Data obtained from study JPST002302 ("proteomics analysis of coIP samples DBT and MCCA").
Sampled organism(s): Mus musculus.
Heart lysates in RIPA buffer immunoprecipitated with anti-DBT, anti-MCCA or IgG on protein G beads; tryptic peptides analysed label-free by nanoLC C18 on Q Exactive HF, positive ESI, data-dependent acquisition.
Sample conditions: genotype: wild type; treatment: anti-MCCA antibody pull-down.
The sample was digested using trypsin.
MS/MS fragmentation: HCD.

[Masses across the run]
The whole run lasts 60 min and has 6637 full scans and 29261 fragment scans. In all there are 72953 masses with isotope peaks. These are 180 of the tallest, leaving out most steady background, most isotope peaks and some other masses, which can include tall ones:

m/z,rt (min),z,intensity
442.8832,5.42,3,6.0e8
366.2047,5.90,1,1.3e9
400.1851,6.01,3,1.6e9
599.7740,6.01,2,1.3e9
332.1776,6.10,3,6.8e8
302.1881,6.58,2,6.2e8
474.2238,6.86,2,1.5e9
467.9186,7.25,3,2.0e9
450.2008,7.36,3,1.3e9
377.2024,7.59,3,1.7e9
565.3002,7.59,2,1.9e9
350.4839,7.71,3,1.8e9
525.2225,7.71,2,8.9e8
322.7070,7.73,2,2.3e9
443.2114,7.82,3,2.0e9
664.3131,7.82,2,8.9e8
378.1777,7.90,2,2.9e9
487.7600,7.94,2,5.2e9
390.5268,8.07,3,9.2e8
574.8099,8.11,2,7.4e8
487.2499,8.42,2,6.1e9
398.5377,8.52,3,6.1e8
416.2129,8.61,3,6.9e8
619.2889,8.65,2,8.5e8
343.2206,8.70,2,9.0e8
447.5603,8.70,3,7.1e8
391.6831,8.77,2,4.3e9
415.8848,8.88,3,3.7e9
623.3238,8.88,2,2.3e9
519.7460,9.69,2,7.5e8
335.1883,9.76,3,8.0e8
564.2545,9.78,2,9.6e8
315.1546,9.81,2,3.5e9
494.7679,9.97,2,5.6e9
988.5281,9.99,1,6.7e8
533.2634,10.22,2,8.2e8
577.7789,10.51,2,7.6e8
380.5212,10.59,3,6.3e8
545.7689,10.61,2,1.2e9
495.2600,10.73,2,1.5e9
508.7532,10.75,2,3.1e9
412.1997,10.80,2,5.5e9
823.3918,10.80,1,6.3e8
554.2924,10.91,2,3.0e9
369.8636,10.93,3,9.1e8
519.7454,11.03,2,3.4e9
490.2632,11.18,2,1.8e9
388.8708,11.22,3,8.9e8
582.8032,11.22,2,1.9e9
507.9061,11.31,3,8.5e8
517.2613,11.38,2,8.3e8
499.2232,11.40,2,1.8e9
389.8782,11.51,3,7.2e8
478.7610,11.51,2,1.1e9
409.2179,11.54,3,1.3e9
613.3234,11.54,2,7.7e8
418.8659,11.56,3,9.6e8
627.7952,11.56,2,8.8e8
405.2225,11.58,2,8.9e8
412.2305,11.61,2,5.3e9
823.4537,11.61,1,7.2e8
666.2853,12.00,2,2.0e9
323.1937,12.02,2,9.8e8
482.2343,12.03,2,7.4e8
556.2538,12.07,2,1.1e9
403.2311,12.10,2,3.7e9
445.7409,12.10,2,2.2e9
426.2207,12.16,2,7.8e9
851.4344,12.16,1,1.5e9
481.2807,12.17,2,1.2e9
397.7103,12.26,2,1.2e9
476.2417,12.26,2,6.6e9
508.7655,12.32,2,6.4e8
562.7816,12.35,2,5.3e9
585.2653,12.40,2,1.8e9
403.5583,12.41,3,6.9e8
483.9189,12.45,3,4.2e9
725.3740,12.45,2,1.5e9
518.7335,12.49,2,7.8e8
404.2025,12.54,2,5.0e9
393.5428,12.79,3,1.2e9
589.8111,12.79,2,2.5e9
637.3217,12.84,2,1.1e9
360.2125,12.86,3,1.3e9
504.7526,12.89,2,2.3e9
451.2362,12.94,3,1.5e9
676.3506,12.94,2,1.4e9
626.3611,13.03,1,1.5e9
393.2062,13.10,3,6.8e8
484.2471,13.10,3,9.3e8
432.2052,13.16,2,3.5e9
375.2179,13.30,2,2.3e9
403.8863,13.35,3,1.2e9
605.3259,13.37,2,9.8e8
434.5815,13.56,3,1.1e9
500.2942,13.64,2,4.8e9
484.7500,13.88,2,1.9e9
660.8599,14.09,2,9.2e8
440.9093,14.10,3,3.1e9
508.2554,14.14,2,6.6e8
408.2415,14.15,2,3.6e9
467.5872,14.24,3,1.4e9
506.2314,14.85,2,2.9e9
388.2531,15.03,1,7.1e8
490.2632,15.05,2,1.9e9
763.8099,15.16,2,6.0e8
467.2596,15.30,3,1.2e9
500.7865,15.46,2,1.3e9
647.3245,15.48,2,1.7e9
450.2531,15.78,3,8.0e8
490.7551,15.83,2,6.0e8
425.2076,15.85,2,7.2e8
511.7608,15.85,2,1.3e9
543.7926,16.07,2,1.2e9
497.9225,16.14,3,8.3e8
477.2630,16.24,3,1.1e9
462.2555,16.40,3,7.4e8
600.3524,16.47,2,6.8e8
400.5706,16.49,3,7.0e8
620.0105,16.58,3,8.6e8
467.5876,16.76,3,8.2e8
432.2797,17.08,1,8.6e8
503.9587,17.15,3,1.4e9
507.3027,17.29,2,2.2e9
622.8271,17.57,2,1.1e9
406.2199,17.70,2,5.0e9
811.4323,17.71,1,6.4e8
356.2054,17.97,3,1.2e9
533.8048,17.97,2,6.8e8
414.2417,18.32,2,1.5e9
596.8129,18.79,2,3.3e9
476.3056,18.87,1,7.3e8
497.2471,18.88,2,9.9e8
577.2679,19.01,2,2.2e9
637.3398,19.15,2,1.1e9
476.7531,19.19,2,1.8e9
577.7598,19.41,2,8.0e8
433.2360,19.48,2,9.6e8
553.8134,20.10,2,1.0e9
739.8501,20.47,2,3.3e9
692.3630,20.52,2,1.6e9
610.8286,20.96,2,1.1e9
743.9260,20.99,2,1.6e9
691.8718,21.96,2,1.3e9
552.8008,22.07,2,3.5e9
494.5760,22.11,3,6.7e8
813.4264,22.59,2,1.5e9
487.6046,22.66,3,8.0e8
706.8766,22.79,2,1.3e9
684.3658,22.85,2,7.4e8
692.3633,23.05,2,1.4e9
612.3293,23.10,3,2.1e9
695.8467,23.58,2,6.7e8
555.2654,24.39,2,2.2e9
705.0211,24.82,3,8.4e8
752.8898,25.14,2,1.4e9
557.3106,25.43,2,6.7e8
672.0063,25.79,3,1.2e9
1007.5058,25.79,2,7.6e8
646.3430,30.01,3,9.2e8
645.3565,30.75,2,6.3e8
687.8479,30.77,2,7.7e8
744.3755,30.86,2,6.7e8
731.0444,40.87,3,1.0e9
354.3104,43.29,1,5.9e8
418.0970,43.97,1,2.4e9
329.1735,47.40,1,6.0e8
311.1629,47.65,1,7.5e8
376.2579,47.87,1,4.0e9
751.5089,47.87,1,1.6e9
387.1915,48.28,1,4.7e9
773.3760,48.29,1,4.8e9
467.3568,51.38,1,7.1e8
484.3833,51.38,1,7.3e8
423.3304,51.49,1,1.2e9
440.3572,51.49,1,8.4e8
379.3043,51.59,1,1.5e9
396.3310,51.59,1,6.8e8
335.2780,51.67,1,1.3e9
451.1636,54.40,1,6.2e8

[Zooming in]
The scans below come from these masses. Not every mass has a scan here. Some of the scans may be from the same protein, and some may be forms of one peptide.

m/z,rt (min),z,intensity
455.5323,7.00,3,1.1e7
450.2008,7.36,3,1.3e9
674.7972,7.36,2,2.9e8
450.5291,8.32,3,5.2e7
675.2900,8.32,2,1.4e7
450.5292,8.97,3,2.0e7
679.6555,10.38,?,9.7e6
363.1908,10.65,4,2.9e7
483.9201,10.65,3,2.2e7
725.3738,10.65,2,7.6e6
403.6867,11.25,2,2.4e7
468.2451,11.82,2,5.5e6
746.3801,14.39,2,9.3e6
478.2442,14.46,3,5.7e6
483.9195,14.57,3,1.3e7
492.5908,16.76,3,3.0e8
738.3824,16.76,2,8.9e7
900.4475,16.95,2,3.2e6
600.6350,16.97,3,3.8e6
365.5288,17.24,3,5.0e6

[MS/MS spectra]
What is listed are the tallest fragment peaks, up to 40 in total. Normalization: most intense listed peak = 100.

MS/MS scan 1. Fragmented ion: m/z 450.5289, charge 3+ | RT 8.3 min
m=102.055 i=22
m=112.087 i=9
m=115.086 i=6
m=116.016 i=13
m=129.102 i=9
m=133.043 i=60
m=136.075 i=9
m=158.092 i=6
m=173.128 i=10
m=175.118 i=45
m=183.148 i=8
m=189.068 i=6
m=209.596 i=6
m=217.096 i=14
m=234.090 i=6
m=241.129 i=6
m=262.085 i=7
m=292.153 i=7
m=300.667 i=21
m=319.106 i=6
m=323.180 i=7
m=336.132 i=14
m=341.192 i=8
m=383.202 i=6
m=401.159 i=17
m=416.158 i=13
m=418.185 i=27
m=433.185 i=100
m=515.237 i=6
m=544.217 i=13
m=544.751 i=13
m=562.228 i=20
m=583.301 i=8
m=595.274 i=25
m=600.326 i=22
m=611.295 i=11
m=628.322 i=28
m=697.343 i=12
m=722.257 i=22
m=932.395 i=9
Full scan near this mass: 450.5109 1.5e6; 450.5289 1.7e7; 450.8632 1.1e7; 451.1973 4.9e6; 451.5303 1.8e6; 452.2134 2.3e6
Matches: not identified

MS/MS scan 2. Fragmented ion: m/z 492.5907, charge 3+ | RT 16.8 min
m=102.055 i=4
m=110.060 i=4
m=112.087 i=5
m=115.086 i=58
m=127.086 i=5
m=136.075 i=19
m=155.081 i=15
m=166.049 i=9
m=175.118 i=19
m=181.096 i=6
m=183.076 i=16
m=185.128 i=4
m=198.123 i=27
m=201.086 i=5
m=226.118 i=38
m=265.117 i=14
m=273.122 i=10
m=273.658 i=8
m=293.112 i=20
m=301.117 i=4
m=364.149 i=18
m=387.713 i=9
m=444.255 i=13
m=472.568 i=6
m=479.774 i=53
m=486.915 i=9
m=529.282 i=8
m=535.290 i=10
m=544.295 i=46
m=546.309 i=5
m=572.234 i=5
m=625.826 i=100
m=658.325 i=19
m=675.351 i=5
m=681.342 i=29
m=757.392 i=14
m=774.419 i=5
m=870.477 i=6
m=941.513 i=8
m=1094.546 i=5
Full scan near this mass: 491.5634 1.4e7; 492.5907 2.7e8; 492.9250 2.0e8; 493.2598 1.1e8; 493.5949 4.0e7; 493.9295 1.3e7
Matches:
#1 (+26)-AQYEALVETNRR (prob. 0.85)
Marked peaks:
imm(E): 102.055
imm(R-NH3): 112.087
imm(Y): 136.075
y1: 175.118
internal EA-H2O: 183.076
internal AL: 185.128
a2: 198.123
internal EA: 201.086
b2: 226.118
internal YE-CO: 265.117
y4++: 273.658
internal YE: 293.112
internal YEA: 364.149
y6++: 387.713
y7++: 444.255
y8++: 479.774
p-NH3+++: 486.915
y4-NH3: 529.282
y9-H2O++: 535.290
y9++: 544.295
y4: 546.309
b5-NH3: 572.234
y10++: 625.826
y5-NH3: 658.325
y5: 675.351
y11-NH3++: 681.342
y6-NH3: 757.392
y6: 774.419
y7-NH3: 870.477
y8-NH3: 941.513

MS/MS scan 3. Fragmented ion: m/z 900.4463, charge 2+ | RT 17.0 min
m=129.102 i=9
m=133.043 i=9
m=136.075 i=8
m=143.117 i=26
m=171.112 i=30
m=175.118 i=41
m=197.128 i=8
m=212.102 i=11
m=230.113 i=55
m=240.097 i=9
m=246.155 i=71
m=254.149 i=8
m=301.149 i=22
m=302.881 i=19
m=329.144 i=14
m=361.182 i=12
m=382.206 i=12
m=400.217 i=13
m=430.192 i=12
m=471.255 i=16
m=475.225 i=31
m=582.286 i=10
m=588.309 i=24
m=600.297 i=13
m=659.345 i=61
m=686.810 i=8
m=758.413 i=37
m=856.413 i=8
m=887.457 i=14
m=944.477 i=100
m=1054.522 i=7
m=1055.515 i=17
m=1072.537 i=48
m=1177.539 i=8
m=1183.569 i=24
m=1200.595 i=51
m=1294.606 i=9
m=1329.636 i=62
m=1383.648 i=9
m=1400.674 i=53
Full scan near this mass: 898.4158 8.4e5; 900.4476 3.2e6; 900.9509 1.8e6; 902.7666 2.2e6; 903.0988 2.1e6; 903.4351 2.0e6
Matches:
#1 AVTQAEQQGEVALNDAR (prob. 0.99)
Marked peaks:
a2: 143.117
b2: 171.112
y1: 175.118
internal TQ-H2O: 212.102
internal TQ: 230.113
y2: 246.155
b3-H2O: 254.149
internal TQA: 301.149
internal QAE: 329.144
y3: 361.182
b4-H2O: 382.206
b4: 400.217
internal TQAE: 430.192
b5: 471.255
y4: 475.225
b6-H2O: 582.286
y5: 588.309
b6: 600.297
y6: 659.345
y7: 758.413
b8: 856.413
y8: 887.457
y9: 944.477
y10-H2O: 1054.522
y10-NH3: 1055.515
y10: 1072.537
y11-NH3: 1183.569
y11: 1200.595
y12: 1329.636
y13-NH3: 1383.648
y13: 1400.674

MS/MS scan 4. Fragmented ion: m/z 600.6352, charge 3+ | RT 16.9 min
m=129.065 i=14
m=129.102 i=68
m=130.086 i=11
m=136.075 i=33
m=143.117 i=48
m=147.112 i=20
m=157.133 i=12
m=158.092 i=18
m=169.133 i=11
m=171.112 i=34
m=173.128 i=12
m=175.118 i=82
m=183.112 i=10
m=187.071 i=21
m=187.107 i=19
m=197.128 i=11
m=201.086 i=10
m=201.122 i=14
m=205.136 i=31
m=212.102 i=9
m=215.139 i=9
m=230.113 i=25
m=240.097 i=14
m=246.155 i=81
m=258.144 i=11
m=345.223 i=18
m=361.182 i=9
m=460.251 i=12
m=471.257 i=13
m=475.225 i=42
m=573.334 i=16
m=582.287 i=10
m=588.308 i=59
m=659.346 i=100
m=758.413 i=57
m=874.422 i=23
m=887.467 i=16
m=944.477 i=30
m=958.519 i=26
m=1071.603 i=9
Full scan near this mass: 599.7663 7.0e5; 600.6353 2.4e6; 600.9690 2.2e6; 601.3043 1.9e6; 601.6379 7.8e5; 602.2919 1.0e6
The same neutral mass as scan 3, at another charge and at about the same time. Recurring here: scan 3's y1, y2, y3, y4, y5, y6, y7 and y9.
Matches:
#1 AVTQAEQQGEVALNDAR (prob. 0.99)
Marked peaks:
a2: 143.117
y1-NH3: 158.092
b2: 171.112
internal VT-CO: 173.128
y1: 175.118
internal VT-H2O: 183.112
internal GE: 187.071
internal AE: 201.086
internal VT: 201.122
internal TQ-H2O: 212.102
internal TQ: 230.113
y2: 246.155
y3: 361.182
b5: 471.257
y4: 475.225
b6-H2O: 582.287
y5: 588.308
y6: 659.346
y7: 758.413
y9: 944.477

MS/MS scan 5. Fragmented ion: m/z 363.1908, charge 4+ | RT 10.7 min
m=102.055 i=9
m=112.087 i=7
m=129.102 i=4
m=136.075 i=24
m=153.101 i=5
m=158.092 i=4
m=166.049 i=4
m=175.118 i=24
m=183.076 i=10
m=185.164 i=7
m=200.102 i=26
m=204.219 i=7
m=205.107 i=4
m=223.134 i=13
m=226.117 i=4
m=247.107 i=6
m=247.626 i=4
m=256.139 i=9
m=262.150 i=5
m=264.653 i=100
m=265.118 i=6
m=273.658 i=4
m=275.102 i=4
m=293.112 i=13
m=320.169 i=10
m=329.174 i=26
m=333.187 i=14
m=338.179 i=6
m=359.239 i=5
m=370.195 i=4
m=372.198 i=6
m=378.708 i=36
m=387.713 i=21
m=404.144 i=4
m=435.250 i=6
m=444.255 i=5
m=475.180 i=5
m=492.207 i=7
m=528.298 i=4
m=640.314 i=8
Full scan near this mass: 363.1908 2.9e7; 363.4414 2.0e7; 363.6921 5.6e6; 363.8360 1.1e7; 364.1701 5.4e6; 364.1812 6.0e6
Relative to scan 2, this peptide measures about 26.02 Da lighter. Shared peaks include that scan's y1, y4++, y6++ and y7++. Shifted by that mass: scan 2's b2 to 200.102.
Matches:
#1 AQYEALVETNRR (prob. 0.99)
Marked peaks:
imm(E): 102.055
imm(R-NH3): 112.087
imm(Y): 136.075
y1-NH3: 158.092
y1: 175.118
b2-NH3: 183.076
b2: 200.102
y3++: 223.134
y4-H2O++: 264.653
internal YE-CO: 265.118
y4++: 273.658
internal YE-H2O: 275.102
internal YE: 293.112
y5-H2O++: 329.174
y5++: 338.179
internal TNR: 372.198
y6-H2O++: 378.708
y6++: 387.713
y7-H2O++: 435.250
y7++: 444.255
b4-NH3: 475.180
b4: 492.207
y4-H2O: 528.298

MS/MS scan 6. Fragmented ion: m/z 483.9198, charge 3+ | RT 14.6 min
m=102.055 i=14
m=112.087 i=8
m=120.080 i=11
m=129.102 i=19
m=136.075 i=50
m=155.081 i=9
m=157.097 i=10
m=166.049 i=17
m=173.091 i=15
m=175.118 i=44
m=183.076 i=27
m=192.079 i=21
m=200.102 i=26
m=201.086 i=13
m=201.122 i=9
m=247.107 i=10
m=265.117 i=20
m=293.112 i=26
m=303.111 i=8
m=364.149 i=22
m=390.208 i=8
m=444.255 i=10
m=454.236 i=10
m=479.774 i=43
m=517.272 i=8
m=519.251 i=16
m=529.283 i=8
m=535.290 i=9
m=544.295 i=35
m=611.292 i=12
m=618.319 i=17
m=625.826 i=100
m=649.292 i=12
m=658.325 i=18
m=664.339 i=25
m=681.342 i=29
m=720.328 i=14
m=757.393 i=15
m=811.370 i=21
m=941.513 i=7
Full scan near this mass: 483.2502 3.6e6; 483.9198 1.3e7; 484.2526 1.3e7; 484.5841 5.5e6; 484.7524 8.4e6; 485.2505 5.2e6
Same neutral mass as scan 5, in a different charge state, but 4 min later. The peaks in common include scan 5's b2, y1 and y7++.
Matches:
#1 AQYEALVETNRR (prob. 0.90)
Marked peaks:
imm(E): 102.055
imm(R-NH3): 112.087
imm(Y): 136.075
internal EA-CO: 173.091
y1: 175.118
b2-NH3: 183.076
b2: 200.102
internal EA: 201.086
internal YE-CO: 265.117
internal YE: 293.112
internal YEA: 364.149
y7++: 444.255
y8++: 479.774
y4-NH3: 529.283
y9-H2O++: 535.290
y9++: 544.295
y10++: 625.826
y11-NH3++: 681.342
b7-H2O: 757.393
y8-NH3: 941.513

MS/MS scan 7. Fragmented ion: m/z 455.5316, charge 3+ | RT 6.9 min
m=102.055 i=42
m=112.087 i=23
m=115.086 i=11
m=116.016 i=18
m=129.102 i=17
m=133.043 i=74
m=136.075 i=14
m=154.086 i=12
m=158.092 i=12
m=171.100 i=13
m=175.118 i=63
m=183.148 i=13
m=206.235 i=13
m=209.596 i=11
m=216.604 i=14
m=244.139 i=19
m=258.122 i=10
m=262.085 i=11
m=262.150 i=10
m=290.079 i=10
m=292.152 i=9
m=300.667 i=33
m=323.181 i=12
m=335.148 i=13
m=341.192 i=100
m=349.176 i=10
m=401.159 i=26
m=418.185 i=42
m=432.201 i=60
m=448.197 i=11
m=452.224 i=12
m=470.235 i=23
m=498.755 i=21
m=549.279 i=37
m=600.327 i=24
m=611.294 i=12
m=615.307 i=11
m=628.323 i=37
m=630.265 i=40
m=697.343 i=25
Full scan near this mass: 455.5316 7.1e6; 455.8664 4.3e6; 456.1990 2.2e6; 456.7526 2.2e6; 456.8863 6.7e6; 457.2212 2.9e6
Matches:
#1 C(cam)TRPIC(cam)EP(ox)C(cam)R (prob. 0.30)
#2 C(cam)TRP(ox)IC(cam)EPC(cam)R (prob. 0.05)
Localization is not certain.
Marked peaks under the best match:
imm(E): 102.055
imm(R-NH3): 112.087
a1: 133.043
y1-NH3: 158.092
y1: 175.118
b3++: 209.596
b4++: 258.122
b2: 262.085
y2: 335.148
b3-NH3: 401.159
b3: 418.185
y3: 448.197
a5: 600.327
b5-NH3: 611.294
b5: 628.323

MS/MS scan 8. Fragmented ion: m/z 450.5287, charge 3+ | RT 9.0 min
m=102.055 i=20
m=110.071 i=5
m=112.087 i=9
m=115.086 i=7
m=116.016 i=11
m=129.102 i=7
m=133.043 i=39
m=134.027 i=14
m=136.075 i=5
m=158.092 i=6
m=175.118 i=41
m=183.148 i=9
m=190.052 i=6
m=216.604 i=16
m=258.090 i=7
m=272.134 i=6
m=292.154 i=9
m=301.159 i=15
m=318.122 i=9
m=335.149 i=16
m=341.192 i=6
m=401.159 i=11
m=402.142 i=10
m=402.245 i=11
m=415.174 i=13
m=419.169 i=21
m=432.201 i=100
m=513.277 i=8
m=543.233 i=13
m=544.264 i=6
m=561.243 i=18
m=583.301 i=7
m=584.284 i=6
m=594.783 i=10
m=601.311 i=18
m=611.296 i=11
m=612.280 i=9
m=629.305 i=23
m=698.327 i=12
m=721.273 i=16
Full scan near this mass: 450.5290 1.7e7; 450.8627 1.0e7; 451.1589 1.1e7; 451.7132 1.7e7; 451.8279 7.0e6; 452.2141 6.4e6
Matches:
#1 C(cam)TR(cit)PIC(cam)EPC(cam)R (prob. 0.70)
Marked peaks:
imm(E): 102.055
imm(R-NH3): 112.087
a1: 133.043
y1-NH3: 158.092
y1: 175.118
y3++: 216.604
internal PC(cam): 258.090
y2-NH3: 318.122
y2: 335.149
b3-H2O: 401.159
b3-NH3: 402.142
y3-NH3: 415.174
b3: 419.169
y3: 432.201
y4-H2O: 543.233
y4: 561.243
a5: 601.311
b5-H2O: 611.296
b5-NH3: 612.280
b5: 629.305
y5: 721.273

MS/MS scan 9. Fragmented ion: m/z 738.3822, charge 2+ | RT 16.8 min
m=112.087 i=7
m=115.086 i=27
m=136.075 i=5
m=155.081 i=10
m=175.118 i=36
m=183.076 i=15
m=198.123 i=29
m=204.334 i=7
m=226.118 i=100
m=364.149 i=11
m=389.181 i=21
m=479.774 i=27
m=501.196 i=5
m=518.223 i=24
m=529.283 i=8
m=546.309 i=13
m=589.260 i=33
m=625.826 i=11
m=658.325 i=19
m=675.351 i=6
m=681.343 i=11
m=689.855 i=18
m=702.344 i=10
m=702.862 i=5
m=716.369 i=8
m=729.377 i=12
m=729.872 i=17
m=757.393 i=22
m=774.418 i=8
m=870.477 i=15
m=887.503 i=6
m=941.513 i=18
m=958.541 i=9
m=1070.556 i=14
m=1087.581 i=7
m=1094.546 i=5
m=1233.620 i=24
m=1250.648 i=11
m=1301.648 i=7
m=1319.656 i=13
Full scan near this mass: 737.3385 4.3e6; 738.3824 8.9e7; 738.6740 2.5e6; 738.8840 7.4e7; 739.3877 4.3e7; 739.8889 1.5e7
The same neutral mass as scan 2, at another charge and at about the same time. Shared peaks include that scan's b2, y1, y4, y5, y6, y8++ and y10++.
Matches:
#1 (+26)-AQYEALVETNRR (prob. 0.90)
Marked peaks:
imm(R-NH3): 112.087
imm(Y): 136.075
y1: 175.118
a2: 198.123
b2: 226.118
internal YEA: 364.149
b3: 389.181
y8++: 479.774
b4-NH3: 501.196
b4: 518.223
y4-NH3: 529.283
y4: 546.309
b5: 589.260
y10++: 625.826
y5-NH3: 658.325
y5: 675.351
y11-NH3++: 681.343
y11++: 689.855
b6: 702.344
p-H2O++: 729.377
p-NH3++: 729.872
y6-NH3: 757.393
y6: 774.418
y7-NH3: 870.477
y7: 887.503
y8-NH3: 941.513
y8: 958.541
y9-NH3: 1070.556
y9: 1087.581
y10-NH3: 1233.620
y10: 1250.648
b11: 1301.648

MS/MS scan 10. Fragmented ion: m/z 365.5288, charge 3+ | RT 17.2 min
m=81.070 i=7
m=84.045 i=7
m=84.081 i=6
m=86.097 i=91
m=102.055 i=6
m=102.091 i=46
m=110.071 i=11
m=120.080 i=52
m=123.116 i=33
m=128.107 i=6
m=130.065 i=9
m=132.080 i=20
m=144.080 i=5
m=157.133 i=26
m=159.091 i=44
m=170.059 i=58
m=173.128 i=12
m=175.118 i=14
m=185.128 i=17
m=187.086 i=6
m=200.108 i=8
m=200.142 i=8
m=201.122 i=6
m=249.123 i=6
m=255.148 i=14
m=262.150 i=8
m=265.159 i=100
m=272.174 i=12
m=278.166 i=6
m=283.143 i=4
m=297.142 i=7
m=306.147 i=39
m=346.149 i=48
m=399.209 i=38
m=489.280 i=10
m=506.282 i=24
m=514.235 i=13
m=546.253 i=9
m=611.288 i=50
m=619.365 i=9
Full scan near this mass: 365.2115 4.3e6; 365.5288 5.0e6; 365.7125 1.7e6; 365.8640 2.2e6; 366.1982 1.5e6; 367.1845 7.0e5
Matches:
#1 WLAIPDHSR (prob. 0.99)
Source protein: Enoyl-CoA delta isomerase 1, mitochondrial (Eci1, P42125)
Marked peaks:
imm(L/I): 86.097
imm(H): 110.071
imm(W): 159.091
y1: 175.118
y3++: 200.108
y2: 262.150
a2: 272.174
y5-H2O++: 297.142
y5++: 306.147
y3: 399.209
y4: 514.235
y5: 611.288

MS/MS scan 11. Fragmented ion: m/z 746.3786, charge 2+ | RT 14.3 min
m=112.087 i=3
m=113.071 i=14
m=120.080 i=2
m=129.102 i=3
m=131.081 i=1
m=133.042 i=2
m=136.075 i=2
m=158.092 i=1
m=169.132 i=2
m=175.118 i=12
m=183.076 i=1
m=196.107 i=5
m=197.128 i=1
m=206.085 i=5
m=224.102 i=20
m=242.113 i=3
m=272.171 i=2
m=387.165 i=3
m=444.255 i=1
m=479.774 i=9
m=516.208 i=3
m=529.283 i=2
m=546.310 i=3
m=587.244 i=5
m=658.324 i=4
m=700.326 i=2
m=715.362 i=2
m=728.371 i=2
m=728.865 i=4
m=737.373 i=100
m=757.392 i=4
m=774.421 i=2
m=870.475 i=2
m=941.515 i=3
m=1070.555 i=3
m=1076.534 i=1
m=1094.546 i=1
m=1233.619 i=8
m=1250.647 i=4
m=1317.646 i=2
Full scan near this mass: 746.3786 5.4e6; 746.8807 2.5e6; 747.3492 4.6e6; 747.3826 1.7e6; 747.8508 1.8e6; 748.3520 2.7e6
Against scan 6, the neutral mass is about 42.01 Da heavier. Shared peaks include that scan's y1, y7++ and y8++. Moved by the same mass: that scan's b2 to 242.113.
Matches:
#1 (ac)-AQYEALVETNRR (prob. 0.80)
Marked peaks:
imm(R-NH3): 112.087
imm(Y): 136.075
y1-NH3: 158.092
y1: 175.118
b2-H2O: 224.102
b2: 242.113
b3-H2O: 387.165
y7++: 444.255
y8++: 479.774
b4-H2O: 516.208
y4-NH3: 529.283
y4: 546.310
b5-H2O: 587.244
y5-NH3: 658.324
b6-H2O: 700.326
p-H2O++: 737.373
y6-NH3: 757.392
y6: 774.421
y7-NH3: 870.475
y8-NH3: 941.515
y9-NH3: 1070.555
y10-NH3: 1233.619
y10: 1250.647
b11: 1317.646

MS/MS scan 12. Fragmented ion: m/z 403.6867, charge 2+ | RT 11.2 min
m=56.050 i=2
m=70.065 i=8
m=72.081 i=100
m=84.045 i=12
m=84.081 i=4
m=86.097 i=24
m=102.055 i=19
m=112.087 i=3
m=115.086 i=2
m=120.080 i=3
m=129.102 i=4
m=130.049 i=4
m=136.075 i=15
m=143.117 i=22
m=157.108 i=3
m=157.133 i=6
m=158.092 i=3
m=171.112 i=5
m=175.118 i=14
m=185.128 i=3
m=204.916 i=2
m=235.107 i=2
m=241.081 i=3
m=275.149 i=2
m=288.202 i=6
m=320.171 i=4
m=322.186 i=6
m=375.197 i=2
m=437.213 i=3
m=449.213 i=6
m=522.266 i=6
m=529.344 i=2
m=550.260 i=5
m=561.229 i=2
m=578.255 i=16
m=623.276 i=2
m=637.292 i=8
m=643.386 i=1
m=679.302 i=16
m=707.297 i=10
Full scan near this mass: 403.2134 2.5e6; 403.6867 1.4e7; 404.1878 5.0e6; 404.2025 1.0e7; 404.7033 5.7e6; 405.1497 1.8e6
Matches: not identified

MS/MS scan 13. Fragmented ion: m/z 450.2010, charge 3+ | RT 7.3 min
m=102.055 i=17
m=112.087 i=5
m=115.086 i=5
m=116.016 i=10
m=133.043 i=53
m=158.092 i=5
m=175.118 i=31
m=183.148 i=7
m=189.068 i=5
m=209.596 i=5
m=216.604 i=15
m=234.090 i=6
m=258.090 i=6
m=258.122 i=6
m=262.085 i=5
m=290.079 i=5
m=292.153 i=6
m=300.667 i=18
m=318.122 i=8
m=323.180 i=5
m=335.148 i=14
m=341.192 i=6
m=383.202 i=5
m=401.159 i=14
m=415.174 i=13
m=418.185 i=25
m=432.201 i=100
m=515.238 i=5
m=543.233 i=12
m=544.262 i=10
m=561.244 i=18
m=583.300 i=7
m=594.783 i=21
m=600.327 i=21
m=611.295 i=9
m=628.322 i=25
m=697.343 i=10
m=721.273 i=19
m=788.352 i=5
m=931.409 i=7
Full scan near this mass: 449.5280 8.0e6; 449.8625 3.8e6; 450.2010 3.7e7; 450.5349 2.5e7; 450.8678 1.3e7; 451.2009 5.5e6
Matches:
#1 C(cam)TRPIC(cam)EPC(cam)R (prob. 0.99)
Marked peaks:
imm(E): 102.055
imm(R-NH3): 112.087
a1: 133.043
y1-NH3: 158.092
y1: 175.118
b3++: 209.596
y3++: 216.604
a2: 234.090
internal PC(cam): 258.090
b4++: 258.122
b2: 262.085
internal C(cam)E: 290.079
y2-NH3: 318.122
y2: 335.148
b3-NH3: 401.159
y3-NH3: 415.174
b3: 418.185
y3: 432.201
b4: 515.238
y4-H2O: 543.233
y8++: 544.262
y4: 561.244
y9++: 594.783
a5: 600.327
b5-NH3: 611.295
b5: 628.322
y5: 721.273
b6: 788.352
y7: 931.409

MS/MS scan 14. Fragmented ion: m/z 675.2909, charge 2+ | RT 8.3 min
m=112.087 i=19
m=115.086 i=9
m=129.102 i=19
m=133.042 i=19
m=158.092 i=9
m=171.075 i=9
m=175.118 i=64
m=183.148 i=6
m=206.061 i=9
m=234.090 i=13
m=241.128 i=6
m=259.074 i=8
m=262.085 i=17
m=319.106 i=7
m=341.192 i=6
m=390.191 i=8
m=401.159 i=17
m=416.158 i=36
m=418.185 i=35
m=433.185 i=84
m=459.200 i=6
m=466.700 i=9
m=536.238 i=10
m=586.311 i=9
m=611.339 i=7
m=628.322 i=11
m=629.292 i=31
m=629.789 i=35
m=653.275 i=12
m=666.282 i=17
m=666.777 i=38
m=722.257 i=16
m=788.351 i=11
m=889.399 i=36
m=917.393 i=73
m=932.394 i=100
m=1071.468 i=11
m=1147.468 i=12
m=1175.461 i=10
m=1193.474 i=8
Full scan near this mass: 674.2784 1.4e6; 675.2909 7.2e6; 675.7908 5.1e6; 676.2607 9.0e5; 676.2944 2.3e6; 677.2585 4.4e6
Matches: unknown

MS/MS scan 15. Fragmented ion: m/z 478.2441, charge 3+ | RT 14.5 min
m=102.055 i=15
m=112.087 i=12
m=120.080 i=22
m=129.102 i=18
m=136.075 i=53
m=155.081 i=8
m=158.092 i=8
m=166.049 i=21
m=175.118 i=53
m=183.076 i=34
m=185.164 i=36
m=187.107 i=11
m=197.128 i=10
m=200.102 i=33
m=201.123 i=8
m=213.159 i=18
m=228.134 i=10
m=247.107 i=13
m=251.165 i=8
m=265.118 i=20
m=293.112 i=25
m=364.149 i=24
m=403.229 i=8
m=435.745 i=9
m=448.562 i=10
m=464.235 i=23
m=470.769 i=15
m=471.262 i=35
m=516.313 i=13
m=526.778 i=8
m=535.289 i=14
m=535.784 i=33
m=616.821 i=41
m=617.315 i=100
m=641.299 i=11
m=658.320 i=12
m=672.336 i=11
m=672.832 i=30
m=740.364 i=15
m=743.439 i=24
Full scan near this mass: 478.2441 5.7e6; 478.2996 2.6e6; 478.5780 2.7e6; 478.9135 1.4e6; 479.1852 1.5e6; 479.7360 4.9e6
Relative to scan 5, the neutral mass is about 17.02 Da lighter. The peaks in common include scan 5's b2 and y1. Shifted by that mass, divided by the ion's charge: that scan's y7++ to 435.745.
Matches:
#1 AQYEALVETN(-nh3)RR (prob. 0.70)
Marked peaks:
imm(E): 102.055
imm(R-NH3): 112.087
imm(Y): 136.075
y1-NH3: 158.092
y1: 175.118
b2-NH3: 183.076
internal LV-CO: 185.164
b2: 200.102
internal LV: 213.159
internal YE-CO: 265.118
internal YE: 293.112
internal YEA: 364.149
y7++: 435.745
y8++: 471.262
y9-H2O++: 526.778
y9++: 535.784
y10++: 617.315
y5-NH3: 641.299
y5: 658.320
y11-H2O++: 672.336
y11-NH3++: 672.832
y6-NH3: 740.364

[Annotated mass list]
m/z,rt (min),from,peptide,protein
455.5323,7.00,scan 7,C(cam)TRPIC(cam)EP(ox)C(cam)R (only a guess),-
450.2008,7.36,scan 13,C(cam)TRPIC(cam)EPC(cam)R,-
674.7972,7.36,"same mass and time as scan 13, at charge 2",C(cam)TRPIC(cam)EPC(cam)R,-
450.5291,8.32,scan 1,unknown,-
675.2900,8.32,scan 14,unknown,-
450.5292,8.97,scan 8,C(cam)TR(cit)PIC(cam)EPC(cam)R (uncertain),-
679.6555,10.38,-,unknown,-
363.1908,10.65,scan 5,AQYEALVETNRR,-
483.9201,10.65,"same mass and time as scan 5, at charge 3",AQYEALVETNRR,-
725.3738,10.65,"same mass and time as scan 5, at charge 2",AQYEALVETNRR,-
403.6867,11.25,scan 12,unknown,-
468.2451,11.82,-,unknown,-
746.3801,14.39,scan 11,(ac)-AQYEALVETNRR (uncertain),-
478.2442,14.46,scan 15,AQYEALVETN(-nh3)RR (uncertain),-
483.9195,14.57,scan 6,AQYEALVETNRR,-
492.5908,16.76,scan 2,(+26)-AQYEALVETNRR,-
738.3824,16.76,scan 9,(+26)-AQYEALVETNRR,-
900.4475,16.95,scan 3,AVTQAEQQGEVALNDAR,-
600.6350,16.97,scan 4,AVTQAEQQGEVALNDAR,-
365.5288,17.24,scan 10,WLAIPDHSR,Eci1